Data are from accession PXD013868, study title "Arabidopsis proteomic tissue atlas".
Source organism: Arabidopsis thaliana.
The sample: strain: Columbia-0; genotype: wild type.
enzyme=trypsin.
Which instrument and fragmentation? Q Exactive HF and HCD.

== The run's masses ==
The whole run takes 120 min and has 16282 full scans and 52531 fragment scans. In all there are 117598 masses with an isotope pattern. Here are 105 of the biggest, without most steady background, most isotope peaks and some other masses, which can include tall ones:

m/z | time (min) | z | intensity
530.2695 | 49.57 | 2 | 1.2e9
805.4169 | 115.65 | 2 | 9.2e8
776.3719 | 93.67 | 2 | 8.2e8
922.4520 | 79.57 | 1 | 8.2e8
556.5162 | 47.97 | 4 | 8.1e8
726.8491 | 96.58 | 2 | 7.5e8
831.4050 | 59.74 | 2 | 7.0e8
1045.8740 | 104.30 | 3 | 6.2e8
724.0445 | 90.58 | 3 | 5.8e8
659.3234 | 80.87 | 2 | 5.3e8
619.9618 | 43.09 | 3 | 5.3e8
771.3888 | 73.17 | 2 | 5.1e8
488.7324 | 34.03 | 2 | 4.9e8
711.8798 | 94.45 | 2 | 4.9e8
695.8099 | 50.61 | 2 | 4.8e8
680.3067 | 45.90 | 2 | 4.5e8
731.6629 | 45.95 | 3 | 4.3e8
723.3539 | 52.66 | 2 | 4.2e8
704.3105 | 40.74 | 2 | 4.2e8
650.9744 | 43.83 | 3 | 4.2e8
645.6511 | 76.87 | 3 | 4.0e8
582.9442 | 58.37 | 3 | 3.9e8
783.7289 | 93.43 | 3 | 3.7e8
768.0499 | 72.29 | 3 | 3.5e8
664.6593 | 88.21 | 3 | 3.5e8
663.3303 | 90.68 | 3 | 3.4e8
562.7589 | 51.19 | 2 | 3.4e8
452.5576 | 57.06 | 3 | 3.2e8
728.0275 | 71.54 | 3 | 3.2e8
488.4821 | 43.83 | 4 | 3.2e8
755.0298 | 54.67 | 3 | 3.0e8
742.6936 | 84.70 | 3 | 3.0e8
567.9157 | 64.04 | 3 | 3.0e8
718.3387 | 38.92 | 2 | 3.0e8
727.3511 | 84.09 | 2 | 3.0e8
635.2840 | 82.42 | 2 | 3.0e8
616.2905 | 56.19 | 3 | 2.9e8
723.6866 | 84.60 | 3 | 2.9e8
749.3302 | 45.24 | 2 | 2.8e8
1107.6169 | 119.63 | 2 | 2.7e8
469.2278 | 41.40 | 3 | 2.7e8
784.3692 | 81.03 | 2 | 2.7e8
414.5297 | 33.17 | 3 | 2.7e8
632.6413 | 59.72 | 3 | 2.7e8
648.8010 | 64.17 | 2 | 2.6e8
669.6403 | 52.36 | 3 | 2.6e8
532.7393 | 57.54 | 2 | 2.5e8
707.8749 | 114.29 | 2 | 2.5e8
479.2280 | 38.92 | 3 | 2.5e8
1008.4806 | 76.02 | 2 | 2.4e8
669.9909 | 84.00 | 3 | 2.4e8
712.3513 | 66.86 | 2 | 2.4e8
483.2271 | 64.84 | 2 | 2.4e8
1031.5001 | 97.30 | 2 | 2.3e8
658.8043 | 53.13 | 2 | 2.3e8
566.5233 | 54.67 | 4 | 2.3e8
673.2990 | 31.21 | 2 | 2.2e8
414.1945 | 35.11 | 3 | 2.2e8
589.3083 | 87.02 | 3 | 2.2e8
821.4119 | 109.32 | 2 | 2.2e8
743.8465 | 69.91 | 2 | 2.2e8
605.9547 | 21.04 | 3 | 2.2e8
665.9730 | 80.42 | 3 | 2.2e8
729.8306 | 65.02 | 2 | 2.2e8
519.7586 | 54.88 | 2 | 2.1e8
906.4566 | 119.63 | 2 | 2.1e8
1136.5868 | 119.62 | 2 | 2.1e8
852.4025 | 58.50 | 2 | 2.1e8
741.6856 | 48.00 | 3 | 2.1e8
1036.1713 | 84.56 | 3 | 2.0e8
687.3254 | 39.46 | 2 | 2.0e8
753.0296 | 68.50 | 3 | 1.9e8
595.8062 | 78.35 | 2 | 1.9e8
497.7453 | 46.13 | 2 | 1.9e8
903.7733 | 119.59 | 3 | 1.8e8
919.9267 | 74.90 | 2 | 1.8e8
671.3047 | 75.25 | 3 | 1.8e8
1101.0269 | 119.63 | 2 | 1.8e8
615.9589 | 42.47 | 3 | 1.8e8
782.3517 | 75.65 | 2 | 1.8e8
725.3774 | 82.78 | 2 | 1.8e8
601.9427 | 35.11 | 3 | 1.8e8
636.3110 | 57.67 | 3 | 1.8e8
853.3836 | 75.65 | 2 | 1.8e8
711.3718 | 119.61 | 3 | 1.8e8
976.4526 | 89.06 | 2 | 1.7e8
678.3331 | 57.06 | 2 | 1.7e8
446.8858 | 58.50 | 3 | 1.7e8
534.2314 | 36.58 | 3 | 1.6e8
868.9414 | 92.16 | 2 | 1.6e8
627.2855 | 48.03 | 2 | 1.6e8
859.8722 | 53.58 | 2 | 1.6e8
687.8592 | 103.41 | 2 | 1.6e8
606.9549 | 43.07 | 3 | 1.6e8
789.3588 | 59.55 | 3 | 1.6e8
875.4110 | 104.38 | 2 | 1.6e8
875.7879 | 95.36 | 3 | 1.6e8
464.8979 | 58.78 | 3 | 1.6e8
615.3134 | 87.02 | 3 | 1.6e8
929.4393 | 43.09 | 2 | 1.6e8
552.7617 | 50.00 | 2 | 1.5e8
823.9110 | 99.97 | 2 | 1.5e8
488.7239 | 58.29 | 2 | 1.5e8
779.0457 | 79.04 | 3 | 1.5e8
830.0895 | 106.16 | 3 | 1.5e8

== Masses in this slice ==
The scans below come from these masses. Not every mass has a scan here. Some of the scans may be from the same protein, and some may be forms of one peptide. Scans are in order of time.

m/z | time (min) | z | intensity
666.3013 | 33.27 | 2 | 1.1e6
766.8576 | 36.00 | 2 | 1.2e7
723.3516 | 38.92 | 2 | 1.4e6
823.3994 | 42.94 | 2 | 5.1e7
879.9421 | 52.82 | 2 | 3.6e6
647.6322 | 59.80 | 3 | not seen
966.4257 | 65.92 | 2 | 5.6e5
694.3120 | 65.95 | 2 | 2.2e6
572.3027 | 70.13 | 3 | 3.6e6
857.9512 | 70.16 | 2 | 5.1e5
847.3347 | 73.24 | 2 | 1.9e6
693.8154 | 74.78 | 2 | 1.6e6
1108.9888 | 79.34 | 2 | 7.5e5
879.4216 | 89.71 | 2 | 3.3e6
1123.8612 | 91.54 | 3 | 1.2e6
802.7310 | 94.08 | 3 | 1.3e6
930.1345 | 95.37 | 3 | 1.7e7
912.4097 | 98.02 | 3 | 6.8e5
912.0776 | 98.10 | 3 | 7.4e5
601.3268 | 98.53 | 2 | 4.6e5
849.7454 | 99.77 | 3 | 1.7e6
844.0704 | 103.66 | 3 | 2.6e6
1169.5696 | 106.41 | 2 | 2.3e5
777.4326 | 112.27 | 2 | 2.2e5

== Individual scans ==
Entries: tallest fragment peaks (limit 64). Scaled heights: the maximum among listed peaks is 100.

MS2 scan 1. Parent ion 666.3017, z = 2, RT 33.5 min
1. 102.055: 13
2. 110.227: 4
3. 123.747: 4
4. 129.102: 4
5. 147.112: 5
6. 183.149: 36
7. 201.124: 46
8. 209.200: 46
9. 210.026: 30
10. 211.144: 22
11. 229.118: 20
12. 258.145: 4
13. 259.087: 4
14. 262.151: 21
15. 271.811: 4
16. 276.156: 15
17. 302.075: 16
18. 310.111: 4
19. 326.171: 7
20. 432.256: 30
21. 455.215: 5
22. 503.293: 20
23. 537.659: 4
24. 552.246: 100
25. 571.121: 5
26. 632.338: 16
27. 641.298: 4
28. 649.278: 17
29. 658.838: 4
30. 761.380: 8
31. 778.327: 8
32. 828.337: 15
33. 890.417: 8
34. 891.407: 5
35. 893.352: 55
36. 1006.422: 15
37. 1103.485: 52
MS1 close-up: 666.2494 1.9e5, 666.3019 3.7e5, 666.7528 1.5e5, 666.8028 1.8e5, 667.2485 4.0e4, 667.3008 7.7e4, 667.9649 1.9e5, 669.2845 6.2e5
First choice: VEPLDESGNDEK
Certainty: 99%
From: Uncharacterized protein (C24_LOCUS18143, A0A5S9XST1)
Peak labels:
147.112 y(1)
276.156 y(2)
649.278 y(6)
778.327 y(7)
893.352 y(8)
1006.422 y(9)
1103.485 y(10)
552.246 y(10) 2+
229.118 b(2)
326.171 b(3)
129.102 y(1)-H2O
258.145 y(2)-H2O
201.124 a(2)
183.149 PL-CO internal
211.144 PL internal
455.215 EPLD internal
102.055 immonium E

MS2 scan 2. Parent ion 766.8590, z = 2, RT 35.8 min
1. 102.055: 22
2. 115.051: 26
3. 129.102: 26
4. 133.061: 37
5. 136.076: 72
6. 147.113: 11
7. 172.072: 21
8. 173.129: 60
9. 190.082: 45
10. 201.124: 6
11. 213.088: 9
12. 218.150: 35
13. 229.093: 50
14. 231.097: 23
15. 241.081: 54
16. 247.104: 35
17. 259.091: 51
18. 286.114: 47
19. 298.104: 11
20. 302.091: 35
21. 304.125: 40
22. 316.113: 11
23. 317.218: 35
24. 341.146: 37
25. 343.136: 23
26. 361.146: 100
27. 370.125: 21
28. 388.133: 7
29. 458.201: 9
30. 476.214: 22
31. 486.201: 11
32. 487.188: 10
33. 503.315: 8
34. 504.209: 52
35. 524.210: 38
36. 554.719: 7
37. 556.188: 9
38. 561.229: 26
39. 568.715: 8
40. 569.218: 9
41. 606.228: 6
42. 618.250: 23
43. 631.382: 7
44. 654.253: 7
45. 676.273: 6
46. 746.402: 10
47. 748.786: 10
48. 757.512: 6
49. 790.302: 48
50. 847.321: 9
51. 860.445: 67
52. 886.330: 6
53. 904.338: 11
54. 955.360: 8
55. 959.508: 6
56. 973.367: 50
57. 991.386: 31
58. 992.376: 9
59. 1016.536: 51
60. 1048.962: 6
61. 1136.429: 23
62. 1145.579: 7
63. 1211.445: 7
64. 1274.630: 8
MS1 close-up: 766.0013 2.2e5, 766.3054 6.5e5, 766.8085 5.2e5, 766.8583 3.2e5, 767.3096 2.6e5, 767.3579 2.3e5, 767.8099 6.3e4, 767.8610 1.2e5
First choice: EEEEGVNDQSVVAK
Certainty: 99%
From: Pyrophosphate-energized vacuolar membrane proton pump 1 (AVP1, P31414)
Peak labels:
147.113 y(1)
218.150 y(2)
317.218 y(3)
503.315 y(5)
631.382 y(6)
746.402 y(7)
860.445 y(8)
959.508 y(9)
1016.536 y(10)
1145.579 y(11)
1274.630 y(12)
259.091 b(2)
388.133 b(3)
129.102 y(1)-H2O
201.124 y(2)-NH3
241.081 b(2)-H2O
370.125 b(3)-H2O
556.188 b(5)-H2O
102.055 a(1)
231.097 a(2)
298.104 EEG-H2O internal
316.113 EEG internal

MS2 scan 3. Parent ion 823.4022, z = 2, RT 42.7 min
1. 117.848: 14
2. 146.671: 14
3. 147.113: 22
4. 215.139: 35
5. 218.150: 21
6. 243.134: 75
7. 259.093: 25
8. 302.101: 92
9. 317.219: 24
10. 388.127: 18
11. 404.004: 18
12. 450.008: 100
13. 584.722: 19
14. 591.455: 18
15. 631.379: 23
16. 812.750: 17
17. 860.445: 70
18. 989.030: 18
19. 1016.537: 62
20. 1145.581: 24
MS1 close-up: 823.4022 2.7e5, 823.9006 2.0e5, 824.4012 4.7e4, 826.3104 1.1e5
Compared with scan 2, the neutral mass is about 113.09 Da heavier. Shared peaks include that scan's y(1), y(2), y(3), y(6), y(8), y(10) and y(11).
First choice: IEEEEGVNDQSVVAK
Certainty: 99%
From: Pyrophosphate-energized vacuolar membrane proton pump 1 (AVP1, P31414)
Peak labels:
147.113 y(1)
218.150 y(2)
317.219 y(3)
631.379 y(6)
860.445 y(8)
1016.537 y(10)
1145.581 y(11)
243.134 b(2)
215.139 a(2)
259.093 EE internal

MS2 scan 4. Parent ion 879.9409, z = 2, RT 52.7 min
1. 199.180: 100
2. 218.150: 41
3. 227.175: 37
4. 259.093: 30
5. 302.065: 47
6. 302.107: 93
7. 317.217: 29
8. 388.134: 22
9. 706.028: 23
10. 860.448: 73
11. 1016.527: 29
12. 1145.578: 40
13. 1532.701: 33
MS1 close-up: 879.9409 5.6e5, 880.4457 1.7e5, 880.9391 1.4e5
Relative to scan 3, this peptide measures about 113.08 Da heavier. Recurring here: scan 3's y(2), y(3), y(8), y(10) and y(11).
First choice: LIEEEEGVNDQSVVAK
Certainty: 90%
From: Pyrophosphate-energized vacuolar membrane proton pump 1 (AVP1, P31414)
Peak labels:
218.150 y(2)
317.217 y(3)
860.448 y(8)
1016.527 y(10)
1145.578 y(11)
1532.701 y(14)
227.175 b(2)
199.180 a(2)
259.093 EE internal
388.134 EEE internal

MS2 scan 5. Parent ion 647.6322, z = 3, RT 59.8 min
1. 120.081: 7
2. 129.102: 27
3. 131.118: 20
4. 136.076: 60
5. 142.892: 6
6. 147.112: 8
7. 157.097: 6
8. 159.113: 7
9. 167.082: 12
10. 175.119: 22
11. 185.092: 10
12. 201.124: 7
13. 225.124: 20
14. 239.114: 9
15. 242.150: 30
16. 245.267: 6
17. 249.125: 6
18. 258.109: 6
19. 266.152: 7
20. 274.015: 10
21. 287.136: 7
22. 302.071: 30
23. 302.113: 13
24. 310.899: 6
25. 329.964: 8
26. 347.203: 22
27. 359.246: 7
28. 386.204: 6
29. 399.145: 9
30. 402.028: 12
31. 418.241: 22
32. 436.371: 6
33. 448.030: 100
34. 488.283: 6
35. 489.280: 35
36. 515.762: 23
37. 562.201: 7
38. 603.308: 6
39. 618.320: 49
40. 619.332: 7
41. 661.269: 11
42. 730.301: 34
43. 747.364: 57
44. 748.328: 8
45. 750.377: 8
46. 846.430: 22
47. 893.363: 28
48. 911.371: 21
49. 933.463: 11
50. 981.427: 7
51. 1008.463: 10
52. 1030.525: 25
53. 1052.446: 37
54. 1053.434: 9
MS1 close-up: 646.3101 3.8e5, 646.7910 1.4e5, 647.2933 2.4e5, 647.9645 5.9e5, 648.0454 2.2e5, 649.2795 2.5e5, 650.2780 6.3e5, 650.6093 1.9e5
First choice: THC(cam)YVSYPSVEEAAATR
Certainty: 99%
From: SAP domain-containing protein (AXX17_At4g45060, A0A178V0X9)
Peak labels:
175.119 y(1)
347.203 y(3)
418.241 y(4)
489.280 y(5)
618.320 y(6)
747.364 y(7)
846.430 y(8)
933.463 y(9)
1030.525 y(10)
515.762 y(10) 2+
239.114 b(2)
399.145 b(3)
661.269 b(5)
911.371 b(7)
730.301 b(6)-H2O
893.363 b(7)-H2O
157.097 PS-CO internal
167.082 PS-H2O internal
185.092 PS internal
136.076 immonium Y

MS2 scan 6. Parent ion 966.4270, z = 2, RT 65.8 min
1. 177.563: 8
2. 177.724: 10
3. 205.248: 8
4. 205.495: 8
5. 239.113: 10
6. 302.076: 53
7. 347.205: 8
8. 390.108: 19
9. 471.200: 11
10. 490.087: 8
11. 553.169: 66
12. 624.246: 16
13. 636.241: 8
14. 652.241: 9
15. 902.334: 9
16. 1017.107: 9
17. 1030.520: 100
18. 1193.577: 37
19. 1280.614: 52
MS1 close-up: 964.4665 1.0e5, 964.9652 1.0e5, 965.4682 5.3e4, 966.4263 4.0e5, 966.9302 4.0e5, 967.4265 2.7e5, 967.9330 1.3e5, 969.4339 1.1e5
First choice: THC(triox)YVSYPSVEEAAATR
Certainty: 40%
From: SAP domain-containing protein (AXX17_At4g45060, A0A178V0X9), if the peptide is right
Peak labels:
347.205 y(3)
1030.520 y(10)
1193.577 y(11)
1280.614 y(12)
239.113 b(2)
390.108 b(3)
553.169 b(4)
652.241 b(5)
902.334 b(7)
624.246 a(5)

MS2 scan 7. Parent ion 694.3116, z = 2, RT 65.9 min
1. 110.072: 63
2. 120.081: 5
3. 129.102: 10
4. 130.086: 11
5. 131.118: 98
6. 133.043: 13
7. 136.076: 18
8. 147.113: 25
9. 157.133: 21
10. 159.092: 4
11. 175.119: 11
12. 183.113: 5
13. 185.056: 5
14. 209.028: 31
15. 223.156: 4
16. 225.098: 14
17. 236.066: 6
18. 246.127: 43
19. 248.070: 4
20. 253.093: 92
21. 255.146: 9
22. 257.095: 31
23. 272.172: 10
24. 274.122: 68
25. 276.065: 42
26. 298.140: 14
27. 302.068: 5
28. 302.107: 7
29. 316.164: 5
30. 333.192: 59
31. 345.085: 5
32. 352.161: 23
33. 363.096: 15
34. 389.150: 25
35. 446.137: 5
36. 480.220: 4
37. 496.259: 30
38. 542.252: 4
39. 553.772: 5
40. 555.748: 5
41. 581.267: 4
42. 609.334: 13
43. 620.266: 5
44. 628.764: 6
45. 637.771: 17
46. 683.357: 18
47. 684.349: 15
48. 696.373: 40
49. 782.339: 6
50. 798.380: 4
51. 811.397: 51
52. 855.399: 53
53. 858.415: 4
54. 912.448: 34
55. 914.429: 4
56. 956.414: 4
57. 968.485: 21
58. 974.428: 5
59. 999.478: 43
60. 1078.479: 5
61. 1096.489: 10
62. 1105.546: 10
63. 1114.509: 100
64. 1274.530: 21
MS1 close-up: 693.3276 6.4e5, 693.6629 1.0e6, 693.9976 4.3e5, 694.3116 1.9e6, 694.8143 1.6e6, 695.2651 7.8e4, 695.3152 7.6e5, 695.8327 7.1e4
First choice: LC(cam)DSTN(deam)SLYWK
Certainty: 99%
From: V-type proton ATPase subunit C (VHA-C, Q9SDS7)
Peak labels:
147.113 y(1)
333.192 y(2)
496.259 y(3)
609.334 y(4)
696.373 y(5)
811.397 y(6)
912.448 y(7)
999.478 y(8)
1114.509 y(9)
1274.530 y(10)
637.771 y(10) 2+
274.122 b(2)
389.150 b(3)
129.102 y(1)-H2O
130.086 y(1)-NH3
316.164 y(2)-NH3
1096.489 y(9)-H2O
628.764 y(10)-H2O 2+
246.127 a(2)
248.070 C(cam)D-CO internal
276.065 C(cam)D internal
345.085 C(cam)DS-H2O internal
363.096 C(cam)DS internal
133.043 immonium C(cam)
136.076 immonium Y
159.092 immonium W

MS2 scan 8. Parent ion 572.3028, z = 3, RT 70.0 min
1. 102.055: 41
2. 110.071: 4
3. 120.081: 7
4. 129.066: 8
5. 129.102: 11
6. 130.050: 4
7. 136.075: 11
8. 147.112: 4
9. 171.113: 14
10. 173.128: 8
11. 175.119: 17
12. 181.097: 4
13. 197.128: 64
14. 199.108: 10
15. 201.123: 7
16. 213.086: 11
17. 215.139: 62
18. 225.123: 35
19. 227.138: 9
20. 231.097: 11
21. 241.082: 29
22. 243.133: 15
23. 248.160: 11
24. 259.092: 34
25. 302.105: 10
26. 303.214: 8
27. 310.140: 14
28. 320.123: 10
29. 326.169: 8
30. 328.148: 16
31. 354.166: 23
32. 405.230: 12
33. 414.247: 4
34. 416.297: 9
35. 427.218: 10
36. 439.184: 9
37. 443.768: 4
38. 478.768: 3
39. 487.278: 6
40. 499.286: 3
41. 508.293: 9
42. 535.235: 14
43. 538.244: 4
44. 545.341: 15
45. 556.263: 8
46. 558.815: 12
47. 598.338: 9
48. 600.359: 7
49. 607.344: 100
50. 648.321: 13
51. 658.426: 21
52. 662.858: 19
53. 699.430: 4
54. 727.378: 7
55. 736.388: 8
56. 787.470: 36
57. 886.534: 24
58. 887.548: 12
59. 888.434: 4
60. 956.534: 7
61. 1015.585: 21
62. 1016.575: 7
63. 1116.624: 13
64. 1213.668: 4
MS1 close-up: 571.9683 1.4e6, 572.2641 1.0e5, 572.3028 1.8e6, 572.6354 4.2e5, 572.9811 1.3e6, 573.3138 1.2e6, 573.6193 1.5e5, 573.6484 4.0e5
First choice: ELEEPTEVEIELKR with an M+1 precursor
Certainty: 99%
From: Golgin candidate 2 (GC2, B0F9L7)
Peak labels:
175.119 y(1)
303.214 y(2)
416.297 y(3)
545.341 y(4)
658.426 y(5)
787.470 y(6)
886.534 y(7)
443.768 y(7) 2+
1015.585 y(8)
508.293 y(8) 2+
1116.624 y(9)
558.815 y(9) 2+
1213.668 y(10)
607.344 y(10) 2+
736.388 y(12) 2+
243.133 b(2)
499.286 y(8)-H2O 2+
598.338 y(10)-H2O 2+
662.858 y(11)-H2O 2+
727.378 y(12)-H2O 2+
225.123 b(2)-H2O
354.166 b(3)-H2O
102.055 a(1)
215.139 a(2)
171.113 PT-CO internal
181.097 PT-H2O internal
199.108 PT internal
213.086 TE-H2O internal
231.097 TE internal
241.082 EE-H2O internal
259.092 EE internal
310.140 EPT-H2O internal
328.148 EPT internal
427.218 PTEV internal
556.263 PTEVE internal

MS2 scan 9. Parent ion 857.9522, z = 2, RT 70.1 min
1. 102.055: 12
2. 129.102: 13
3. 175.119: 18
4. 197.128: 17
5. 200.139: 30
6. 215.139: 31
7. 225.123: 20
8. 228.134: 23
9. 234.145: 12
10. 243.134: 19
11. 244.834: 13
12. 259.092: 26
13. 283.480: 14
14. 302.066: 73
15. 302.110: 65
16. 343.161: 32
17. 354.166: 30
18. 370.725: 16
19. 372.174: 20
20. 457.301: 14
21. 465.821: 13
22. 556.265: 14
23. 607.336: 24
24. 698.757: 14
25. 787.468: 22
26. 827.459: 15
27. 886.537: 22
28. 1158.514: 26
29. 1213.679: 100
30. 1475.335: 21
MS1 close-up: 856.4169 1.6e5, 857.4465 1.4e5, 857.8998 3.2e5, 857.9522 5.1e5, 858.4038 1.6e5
First choice: ELEEPTEVEIELKR with an M+1 precursor
Certainty: 90%
From: Golgin candidate 2 (GC2, B0F9L7)
Peak labels:
175.119 y(1)
787.468 y(6)
886.537 y(7)
1213.679 y(10)
607.336 y(10) 2+
243.134 b(2)
372.174 b(3)
225.123 b(2)-H2O
354.166 b(3)-H2O
102.055 a(1)
215.139 a(2)
259.092 EE internal
556.265 PTEVE internal

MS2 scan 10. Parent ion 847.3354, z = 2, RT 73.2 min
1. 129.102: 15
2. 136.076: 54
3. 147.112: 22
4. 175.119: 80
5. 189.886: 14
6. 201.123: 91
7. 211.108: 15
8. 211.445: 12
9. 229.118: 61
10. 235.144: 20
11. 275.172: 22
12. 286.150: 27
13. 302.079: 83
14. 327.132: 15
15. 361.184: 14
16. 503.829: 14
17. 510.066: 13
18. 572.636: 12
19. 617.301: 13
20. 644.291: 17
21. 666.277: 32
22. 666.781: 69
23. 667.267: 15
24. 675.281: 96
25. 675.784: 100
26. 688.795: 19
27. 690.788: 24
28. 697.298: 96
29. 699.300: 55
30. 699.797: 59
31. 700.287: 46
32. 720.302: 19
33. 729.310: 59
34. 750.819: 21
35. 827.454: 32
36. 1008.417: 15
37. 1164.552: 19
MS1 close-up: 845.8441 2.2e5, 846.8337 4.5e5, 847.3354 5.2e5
First choice: no reliable match

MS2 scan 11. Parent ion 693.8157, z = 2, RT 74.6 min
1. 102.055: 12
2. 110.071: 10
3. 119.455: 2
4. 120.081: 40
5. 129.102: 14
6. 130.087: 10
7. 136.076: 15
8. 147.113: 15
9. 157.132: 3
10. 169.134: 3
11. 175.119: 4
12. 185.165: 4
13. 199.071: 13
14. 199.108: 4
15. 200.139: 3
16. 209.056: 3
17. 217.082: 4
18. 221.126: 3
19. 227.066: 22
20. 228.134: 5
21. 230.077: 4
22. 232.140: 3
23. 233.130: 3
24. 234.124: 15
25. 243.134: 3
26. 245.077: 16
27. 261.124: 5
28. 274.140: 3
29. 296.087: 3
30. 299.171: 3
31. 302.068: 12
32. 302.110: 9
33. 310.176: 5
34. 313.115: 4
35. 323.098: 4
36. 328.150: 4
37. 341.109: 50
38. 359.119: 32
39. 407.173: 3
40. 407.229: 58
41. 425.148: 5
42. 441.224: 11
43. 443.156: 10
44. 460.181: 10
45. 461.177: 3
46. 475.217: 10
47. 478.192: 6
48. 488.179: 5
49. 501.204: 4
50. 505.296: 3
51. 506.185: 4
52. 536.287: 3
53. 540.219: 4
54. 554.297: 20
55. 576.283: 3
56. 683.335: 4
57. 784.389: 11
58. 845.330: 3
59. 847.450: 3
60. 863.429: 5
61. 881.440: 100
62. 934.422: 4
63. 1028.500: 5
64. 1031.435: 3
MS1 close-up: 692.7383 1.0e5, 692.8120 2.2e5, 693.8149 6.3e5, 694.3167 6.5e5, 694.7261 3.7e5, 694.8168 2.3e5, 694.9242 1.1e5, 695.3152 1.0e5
First choice: EDNFPTEFPYK
Certainty: 99%
From: Histone acetyltransferase HAC12 (HAC12, Q9FWQ5)
Peak labels:
147.113 y(1)
310.176 y(2)
407.229 y(3)
554.297 y(4)
683.335 y(5)
784.389 y(6)
881.440 y(7)
441.224 y(7) 2+
1028.500 y(8)
245.077 b(2)
359.119 b(3)
506.185 b(4)
129.102 y(1)-H2O
130.087 y(1)-NH3
536.287 y(4)-H2O
863.429 y(7)-H2O
227.066 b(2)-H2O
341.109 b(3)-H2O
488.179 b(4)-H2O
102.055 a(1)
217.082 a(2)
478.192 a(4)
199.108 PT internal
230.077 DN internal
233.130 PY-CO internal
261.124 PY internal
328.150 PTE internal
475.217 FPTE internal
120.081 immonium F
136.076 immonium Y

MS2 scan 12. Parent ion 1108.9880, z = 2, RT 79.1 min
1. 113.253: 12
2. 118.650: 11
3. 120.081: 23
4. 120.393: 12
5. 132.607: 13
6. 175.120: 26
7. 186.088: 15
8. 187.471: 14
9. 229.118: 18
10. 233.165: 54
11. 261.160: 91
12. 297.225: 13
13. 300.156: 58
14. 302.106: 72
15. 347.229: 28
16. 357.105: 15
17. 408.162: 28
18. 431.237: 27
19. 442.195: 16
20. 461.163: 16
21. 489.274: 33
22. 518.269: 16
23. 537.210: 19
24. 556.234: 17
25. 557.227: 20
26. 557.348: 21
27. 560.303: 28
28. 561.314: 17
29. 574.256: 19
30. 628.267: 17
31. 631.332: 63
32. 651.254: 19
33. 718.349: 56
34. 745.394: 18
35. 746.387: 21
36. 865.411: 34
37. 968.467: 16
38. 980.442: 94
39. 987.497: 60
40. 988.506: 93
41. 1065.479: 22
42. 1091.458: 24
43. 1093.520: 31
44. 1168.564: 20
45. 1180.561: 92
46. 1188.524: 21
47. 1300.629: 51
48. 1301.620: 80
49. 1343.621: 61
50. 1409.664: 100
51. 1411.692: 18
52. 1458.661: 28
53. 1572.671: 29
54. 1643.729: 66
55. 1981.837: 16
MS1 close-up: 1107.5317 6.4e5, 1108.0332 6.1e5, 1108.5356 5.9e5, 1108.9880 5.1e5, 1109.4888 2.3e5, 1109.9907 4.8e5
First choice: NSGDSLANDYSIDFSAEANAR
Certainty: 99%
From: hypothetical protein (AT9943_LOCUS4307, A0A7G2E2D3)
Peak labels:
175.120 y(1)
431.237 y(4)
718.349 y(7)
865.411 y(8)
980.442 y(9)
1093.520 y(10)
1180.561 y(11)
1343.621 y(12)
1458.661 y(13)
1643.729 y(15)
461.163 b(5)
357.105 b(4)-NH3
556.234 b(6)-H2O
557.227 b(6)-NH3
120.081 immonium F

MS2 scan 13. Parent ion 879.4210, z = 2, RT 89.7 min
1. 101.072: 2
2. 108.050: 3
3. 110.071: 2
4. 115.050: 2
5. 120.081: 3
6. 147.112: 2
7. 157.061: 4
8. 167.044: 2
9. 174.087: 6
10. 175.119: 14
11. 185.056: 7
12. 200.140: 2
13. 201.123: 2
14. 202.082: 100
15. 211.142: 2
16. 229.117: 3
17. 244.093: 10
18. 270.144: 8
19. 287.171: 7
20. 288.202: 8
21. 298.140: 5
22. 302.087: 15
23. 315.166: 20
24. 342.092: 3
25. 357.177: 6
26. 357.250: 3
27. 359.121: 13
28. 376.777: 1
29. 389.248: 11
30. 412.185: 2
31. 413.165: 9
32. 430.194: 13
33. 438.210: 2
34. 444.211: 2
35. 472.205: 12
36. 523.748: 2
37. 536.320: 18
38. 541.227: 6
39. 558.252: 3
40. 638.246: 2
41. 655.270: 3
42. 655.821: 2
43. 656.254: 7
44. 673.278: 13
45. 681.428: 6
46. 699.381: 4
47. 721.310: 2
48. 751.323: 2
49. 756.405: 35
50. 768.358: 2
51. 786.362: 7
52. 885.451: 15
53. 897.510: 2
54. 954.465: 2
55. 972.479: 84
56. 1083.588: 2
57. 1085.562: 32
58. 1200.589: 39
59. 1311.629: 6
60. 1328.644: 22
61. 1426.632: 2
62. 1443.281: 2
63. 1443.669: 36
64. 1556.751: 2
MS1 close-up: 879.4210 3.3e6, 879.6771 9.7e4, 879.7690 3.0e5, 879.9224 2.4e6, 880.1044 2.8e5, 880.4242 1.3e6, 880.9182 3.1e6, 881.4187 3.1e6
First choice: SNIDQDISEGYFTLR
Certainty: 99%
From: Uncharacterized protein (C24_LOCUS18143, A0A5S9XST1)
Peak labels:
175.119 y(1)
288.202 y(2)
389.248 y(3)
536.320 y(4)
699.381 y(5)
756.405 y(6)
885.451 y(7)
972.479 y(8)
1085.562 y(9)
1200.589 y(10)
1328.644 y(11)
1443.669 y(12)
1556.751 y(13)
202.082 b(2)
315.166 b(3)
430.194 b(4)
558.252 b(5)
673.278 b(6)
786.362 b(7)
954.465 y(8)-H2O
1311.629 y(11)-NH3
655.821 y(11)-H2O 2+
185.056 b(2)-NH3
298.140 b(3)-NH3
412.185 b(4)-H2O
413.165 b(4)-NH3
541.227 b(5)-NH3
655.270 b(6)-H2O
656.254 b(6)-NH3
768.358 b(7)-H2O
174.087 a(2)
287.171 a(3)
201.123 IS internal
229.117 ID internal
244.093 DQ internal
357.177 IDQ internal
359.121 DQD internal
444.211 QDIS internal
472.205 IDQD internal
101.072 immonium Q
120.081 immonium F

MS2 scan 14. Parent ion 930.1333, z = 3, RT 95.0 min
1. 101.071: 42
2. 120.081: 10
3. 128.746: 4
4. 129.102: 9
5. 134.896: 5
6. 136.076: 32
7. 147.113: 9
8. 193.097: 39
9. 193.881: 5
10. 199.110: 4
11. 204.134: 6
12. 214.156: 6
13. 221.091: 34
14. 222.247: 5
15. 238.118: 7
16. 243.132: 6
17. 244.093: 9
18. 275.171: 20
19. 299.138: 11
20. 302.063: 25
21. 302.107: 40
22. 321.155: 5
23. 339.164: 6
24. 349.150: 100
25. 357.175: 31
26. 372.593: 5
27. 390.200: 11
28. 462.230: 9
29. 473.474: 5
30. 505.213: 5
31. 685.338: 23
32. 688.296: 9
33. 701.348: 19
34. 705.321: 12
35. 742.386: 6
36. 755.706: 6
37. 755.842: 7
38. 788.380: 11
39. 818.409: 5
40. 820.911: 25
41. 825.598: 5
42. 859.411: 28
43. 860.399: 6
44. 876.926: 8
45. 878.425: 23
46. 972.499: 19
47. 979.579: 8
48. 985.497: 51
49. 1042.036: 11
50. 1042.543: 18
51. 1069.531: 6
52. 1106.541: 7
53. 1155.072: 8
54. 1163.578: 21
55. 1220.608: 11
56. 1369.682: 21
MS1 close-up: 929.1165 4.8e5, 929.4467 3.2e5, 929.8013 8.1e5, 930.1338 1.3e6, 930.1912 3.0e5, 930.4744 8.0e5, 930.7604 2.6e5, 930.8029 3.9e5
First choice: GYQINEILTN(deam)GTLPYHIASPVDDAGK with an M+1 precursor
Certainty: 90%
From: Protein kinase superfamily protein (AN1_LOCUS10583, A0A654F213)
Peak labels:
147.113 y(1)
204.134 y(2)
275.171 y(3)
390.200 y(4)
701.348 y(7)
788.380 y(8)
859.411 y(9)
972.499 y(10)
1369.682 y(13)
685.338 y(13) 2+
820.911 y(16) 2+
878.425 y(17) 2+
985.497 y(19) 2+
1042.036 y(20) 2+
1106.541 y(21) 2+
1163.578 y(22) 2+
221.091 b(2)
349.150 b(3)
462.230 b(4)
705.321 b(6)
818.409 b(7)
129.102 y(1)-H2O
1155.072 y(22)-NH3 2+
688.296 b(6)-NH3
193.097 a(2)
321.155 a(3)
243.132 EI internal
244.093 NE internal
339.164 INE-H2O internal
357.175 INE internal
101.071 immonium Q
136.076 immonium Y
1042.543 y(20) 2+ iso1

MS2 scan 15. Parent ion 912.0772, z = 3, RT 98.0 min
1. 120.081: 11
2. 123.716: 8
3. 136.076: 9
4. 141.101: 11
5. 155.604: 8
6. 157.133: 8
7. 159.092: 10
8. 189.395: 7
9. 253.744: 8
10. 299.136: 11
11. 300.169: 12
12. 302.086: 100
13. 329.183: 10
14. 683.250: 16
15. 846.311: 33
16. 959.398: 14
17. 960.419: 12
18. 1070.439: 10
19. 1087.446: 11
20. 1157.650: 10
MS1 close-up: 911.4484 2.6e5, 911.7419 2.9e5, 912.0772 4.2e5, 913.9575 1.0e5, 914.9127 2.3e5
First choice: LWDNKWLSENTMQQLYC(cam)DTC(cam)K with an M+1 precursor
Certainty: 85%
From: Methionine--tRNA ligase, cytoplasmic (At4g13780, Q9SVN5)
Peak labels:
683.250 y(5)
846.311 y(6)
959.398 y(7)
1087.446 y(8)
300.169 b(2)
1070.439 y(8)-NH3
136.076 immonium Y
159.092 immonium W

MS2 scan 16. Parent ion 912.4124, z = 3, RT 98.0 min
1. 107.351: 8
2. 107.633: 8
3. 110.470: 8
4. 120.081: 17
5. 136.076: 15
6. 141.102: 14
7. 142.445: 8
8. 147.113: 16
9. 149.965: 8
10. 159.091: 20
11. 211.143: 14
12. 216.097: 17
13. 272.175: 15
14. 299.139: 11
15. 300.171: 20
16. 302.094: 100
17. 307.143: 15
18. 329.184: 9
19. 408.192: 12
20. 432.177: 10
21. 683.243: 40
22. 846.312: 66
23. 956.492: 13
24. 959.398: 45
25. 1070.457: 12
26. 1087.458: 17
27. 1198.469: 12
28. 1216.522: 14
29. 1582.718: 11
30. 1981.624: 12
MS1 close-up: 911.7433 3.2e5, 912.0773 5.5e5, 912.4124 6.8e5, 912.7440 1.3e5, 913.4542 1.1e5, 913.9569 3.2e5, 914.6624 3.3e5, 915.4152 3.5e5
First choice: LWDNKWLSENTMQQLYC(cam)DTC(cam)K with an M+2 precursor
Certainty: 90%
From: Methionine--tRNA ligase, cytoplasmic (At4g13780, Q9SVN5)
Peak labels:
147.113 y(1)
307.143 y(2)
408.192 y(3)
683.243 y(5)
846.312 y(6)
959.398 y(7)
1087.458 y(8)
300.171 b(2)
956.492 b(7)
272.175 a(2)
216.097 NT internal
136.076 immonium Y
159.091 immonium W

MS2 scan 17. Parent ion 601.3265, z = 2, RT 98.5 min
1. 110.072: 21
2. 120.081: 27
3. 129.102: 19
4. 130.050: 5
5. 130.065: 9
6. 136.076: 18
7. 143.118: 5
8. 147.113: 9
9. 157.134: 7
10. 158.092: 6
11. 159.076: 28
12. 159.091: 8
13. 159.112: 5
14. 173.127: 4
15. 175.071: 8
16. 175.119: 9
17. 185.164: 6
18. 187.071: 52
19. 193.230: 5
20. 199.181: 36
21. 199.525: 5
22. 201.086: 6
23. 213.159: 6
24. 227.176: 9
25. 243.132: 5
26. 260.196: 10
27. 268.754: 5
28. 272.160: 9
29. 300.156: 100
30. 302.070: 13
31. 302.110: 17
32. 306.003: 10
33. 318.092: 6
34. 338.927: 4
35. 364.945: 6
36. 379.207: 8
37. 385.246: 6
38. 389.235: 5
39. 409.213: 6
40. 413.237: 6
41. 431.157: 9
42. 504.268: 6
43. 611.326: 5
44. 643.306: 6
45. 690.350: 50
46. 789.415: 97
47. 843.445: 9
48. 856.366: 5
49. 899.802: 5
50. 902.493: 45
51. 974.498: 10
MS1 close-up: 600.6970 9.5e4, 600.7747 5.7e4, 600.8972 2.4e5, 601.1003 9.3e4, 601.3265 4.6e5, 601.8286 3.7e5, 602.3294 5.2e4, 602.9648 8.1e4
First choice: DALIVWDELK
Certainty: 99%
From: Pentatricopeptide repeat-containing protein At4g01570 (At4g01570, Q8VZE4)
Peak labels:
147.113 y(1)
260.196 y(2)
389.235 y(3)
504.268 y(4)
690.350 y(5)
789.415 y(6)
902.493 y(7)
187.071 b(2)
300.156 b(3)
413.237 b(4)
129.102 y(1)-H2O
159.076 a(2)
272.160 a(3)
385.246 a(4)
185.164 IV-CO internal
199.181 LI-CO internal
213.159 IV internal
227.176 LI internal
243.132 EL internal
431.157 WDE internal
159.091 immonium W

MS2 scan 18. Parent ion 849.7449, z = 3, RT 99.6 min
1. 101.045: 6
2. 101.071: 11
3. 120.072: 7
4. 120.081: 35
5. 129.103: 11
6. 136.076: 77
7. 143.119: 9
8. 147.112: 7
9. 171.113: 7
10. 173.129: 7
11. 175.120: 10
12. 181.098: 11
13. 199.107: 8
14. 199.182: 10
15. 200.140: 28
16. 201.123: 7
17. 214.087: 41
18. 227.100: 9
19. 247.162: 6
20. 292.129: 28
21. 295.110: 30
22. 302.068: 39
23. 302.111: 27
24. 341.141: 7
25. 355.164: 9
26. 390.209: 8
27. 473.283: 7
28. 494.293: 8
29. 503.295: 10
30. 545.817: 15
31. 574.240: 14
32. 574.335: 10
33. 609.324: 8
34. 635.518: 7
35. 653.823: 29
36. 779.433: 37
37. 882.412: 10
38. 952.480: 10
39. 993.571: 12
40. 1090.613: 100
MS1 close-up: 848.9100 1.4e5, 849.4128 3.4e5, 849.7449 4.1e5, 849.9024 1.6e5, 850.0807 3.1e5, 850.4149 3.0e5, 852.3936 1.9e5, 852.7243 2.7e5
First choice: FM(ox)YDKFDTTYQPTIGIDFLSK with an M+1 precursor
Certainty: 90%
From: Ras-related protein RABH1c (RABH1C, Q9SMR4)
Peak labels:
147.112 y(1)
494.293 y(4)
609.324 y(5)
779.433 y(7)
993.571 y(9)
1090.613 y(10)
545.817 y(10) 2+
295.110 b(2)
129.103 y(1)-H2O
574.240 b(9)-H2O 2+
143.119 IG-CO internal
171.113 IG internal
173.129 LS-CO internal
181.098 PT-H2O internal
199.107 PT internal
201.123 LS internal
292.129 YQ internal
101.071 immonium Q
120.081 immonium F
136.076 immonium Y

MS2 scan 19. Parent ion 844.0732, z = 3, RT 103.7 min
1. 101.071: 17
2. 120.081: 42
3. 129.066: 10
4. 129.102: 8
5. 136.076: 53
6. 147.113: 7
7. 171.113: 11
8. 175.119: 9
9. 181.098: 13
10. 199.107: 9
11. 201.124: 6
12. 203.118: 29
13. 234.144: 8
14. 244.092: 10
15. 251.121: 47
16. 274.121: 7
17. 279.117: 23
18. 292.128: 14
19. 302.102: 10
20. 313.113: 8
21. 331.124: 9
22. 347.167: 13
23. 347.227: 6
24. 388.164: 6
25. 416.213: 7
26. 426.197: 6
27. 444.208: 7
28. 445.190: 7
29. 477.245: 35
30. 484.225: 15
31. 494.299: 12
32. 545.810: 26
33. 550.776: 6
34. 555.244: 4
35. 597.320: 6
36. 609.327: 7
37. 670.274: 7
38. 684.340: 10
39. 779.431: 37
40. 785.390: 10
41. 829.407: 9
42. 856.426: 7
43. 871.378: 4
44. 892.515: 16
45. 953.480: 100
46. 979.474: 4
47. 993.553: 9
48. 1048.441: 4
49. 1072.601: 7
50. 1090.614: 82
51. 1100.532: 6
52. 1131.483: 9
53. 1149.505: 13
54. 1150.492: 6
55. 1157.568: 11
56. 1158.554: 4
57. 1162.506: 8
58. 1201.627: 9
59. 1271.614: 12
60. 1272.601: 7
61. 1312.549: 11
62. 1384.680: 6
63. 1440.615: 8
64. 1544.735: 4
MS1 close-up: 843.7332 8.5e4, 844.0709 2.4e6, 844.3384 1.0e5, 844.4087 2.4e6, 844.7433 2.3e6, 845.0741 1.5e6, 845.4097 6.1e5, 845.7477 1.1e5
First choice: FMYDKFDTTYQPTIGIDFLSK
Certainty: 90%
From: Ras-related protein RABH1c (RABH1C, Q9SMR4)
Peak labels:
147.113 y(1)
234.144 y(2)
347.227 y(3)
494.299 y(4)
609.327 y(5)
779.431 y(7)
892.515 y(8)
993.553 y(9)
1090.614 y(10)
545.810 y(10) 2+
279.117 b(2)
1048.441 b(8)
1149.505 b(9)
1312.549 b(10)
1440.615 b(11)
129.102 y(1)-H2O
1072.601 y(10)-H2O
1201.627 y(11)-NH3
1131.483 b(9)-H2O
251.121 a(2)
171.113 IG internal
181.098 PT-H2O internal
199.107 PT internal
201.124 LS internal
292.128 YQ internal
597.320 PTIGID internal
101.071 immonium Q
120.081 immonium F
136.076 immonium Y

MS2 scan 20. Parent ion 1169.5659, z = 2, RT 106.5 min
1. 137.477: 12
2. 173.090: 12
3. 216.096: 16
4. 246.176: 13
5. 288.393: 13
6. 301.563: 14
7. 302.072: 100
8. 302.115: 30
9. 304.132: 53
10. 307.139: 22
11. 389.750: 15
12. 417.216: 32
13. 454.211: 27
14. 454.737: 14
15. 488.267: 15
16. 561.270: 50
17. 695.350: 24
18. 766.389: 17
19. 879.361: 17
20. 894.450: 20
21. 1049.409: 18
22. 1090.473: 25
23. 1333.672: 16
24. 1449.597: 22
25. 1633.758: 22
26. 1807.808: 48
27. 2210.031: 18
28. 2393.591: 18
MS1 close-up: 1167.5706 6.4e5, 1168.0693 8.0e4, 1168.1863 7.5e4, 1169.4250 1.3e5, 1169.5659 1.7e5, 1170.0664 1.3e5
First choice: TAMLISSEGNYYLQASQFWK with an M+1 precursor
Certainty: 90%
From: Methionine--tRNA ligase, cytoplasmic (At4g13780, Q9SVN5)
Peak labels:
695.350 y(5)
766.389 y(6)
894.450 y(7)
1333.672 y(10)
1633.758 y(13)
1807.808 y(15)
173.090 b(2)
304.132 b(3)
417.216 b(4)

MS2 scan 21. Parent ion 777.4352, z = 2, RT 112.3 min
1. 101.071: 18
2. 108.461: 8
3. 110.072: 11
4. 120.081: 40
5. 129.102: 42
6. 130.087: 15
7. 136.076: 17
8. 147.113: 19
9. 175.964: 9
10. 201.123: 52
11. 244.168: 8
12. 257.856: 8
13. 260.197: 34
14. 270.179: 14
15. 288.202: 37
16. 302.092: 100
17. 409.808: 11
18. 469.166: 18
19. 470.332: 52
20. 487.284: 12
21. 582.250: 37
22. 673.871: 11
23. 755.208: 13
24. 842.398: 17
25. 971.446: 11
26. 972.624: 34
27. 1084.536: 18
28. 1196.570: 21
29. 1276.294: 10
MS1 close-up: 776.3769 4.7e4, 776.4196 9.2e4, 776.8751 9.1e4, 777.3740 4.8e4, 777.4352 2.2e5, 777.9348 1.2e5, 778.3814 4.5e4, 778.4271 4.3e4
First choice: DTDHLFIELPLLK
Certainty: 99%
From: Methionine--tRNA ligase, cytoplasmic (At4g13780, Q9SVN5)
Peak labels:
147.113 y(1)
260.197 y(2)
470.332 y(4)
972.624 y(8)
469.166 b(4)
582.250 b(5)
842.398 b(7)
971.446 b(8)
1084.536 b(9)
129.102 y(1)-H2O
130.087 y(1)-NH3
110.072 immonium H
120.081 immonium F

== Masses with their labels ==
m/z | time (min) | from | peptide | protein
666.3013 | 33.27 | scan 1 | VEPLDESGNDEK | Uncharacterized protein (A0A5S9XST1)
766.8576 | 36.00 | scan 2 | EEEEGVNDQSVVAK | AVP1
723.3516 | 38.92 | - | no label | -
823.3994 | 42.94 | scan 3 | IEEEEGVNDQSVVAK | AVP1
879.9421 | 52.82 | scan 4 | LIEEEEGVNDQSVVAK | AVP1
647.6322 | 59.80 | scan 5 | THC(cam)YVSYPSVEEAAATR | SAP domain-containing protein (A0A178V0X9)
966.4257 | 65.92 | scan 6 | THC(triox)YVSYPSVEEAAATR (only a guess) | SAP domain-containing protein (A0A178V0X9), if the peptide is right
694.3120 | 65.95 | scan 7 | LC(cam)DSTN(deam)SLYWK | VHA-C
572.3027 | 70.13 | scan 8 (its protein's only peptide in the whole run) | ELEEPTEVEIELKR with an M+1 precursor | GC2 (rests on one peptide)
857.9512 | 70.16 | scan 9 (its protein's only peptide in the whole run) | ELEEPTEVEIELKR with an M+1 precursor | GC2 (rests on one peptide)
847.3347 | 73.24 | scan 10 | no label | -
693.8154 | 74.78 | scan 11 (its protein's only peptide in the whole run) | EDNFPTEFPYK | HAC12 (rests on one peptide)
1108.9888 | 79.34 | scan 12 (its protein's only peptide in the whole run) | NSGDSLANDYSIDFSAEANAR | hypothetical protein (A0A7G2E2D3) (rests on one peptide)
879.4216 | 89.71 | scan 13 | SNIDQDISEGYFTLR | Uncharacterized protein (A0A5S9XST1)
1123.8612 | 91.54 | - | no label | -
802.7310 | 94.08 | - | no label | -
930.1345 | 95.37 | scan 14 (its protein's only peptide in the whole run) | GYQINEILTN(deam)GTLPYHIASPVDDAGK with an M+1 precursor | Protein kinase superfamily protein (A0A654F213) (rests on one peptide)
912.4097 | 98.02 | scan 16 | LWDNKWLSENTMQQLYC(cam)DTC(cam)K with an M+2 precursor | At4g13780
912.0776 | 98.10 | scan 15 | LWDNKWLSENTMQQLYC(cam)DTC(cam)K with an M+1 precursor | At4g13780
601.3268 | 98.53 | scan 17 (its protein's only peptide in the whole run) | DALIVWDELK | At4g01570 (rests on one peptide)
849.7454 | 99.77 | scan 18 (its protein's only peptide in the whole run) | FM(ox)YDKFDTTYQPTIGIDFLSK with an M+1 precursor | RABH1C (rests on one peptide)
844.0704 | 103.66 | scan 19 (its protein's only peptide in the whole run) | FMYDKFDTTYQPTIGIDFLSK | RABH1C (rests on one peptide)
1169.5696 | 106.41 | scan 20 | TAMLISSEGNYYLQASQFWK with an M+1 precursor | At4g13780
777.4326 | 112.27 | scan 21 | DTDHLFIELPLLK | At4g13780

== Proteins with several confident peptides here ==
- Scans 1 and 13: 2 peptides of Uncharacterized protein (C24_LOCUS18143, A0A5S9XST1). These scans cover residues 221-232 and 384-398 of its 492 residues.
- Scans 2, 3 and 4: 3 peptides of Pyrophosphate-energized vacuolar membrane proton pump 1 (AVP1, P31414). These scans cover residues 62-77 of its 770 residues.
- Scans 15, 16, 20 and 21: 3 peptides of Methionine--tRNA ligase, cytoplasmic (At4g13780, Q9SVN5). These scans cover residues 126-146, 201-213 and 469-488 of its 797 residues.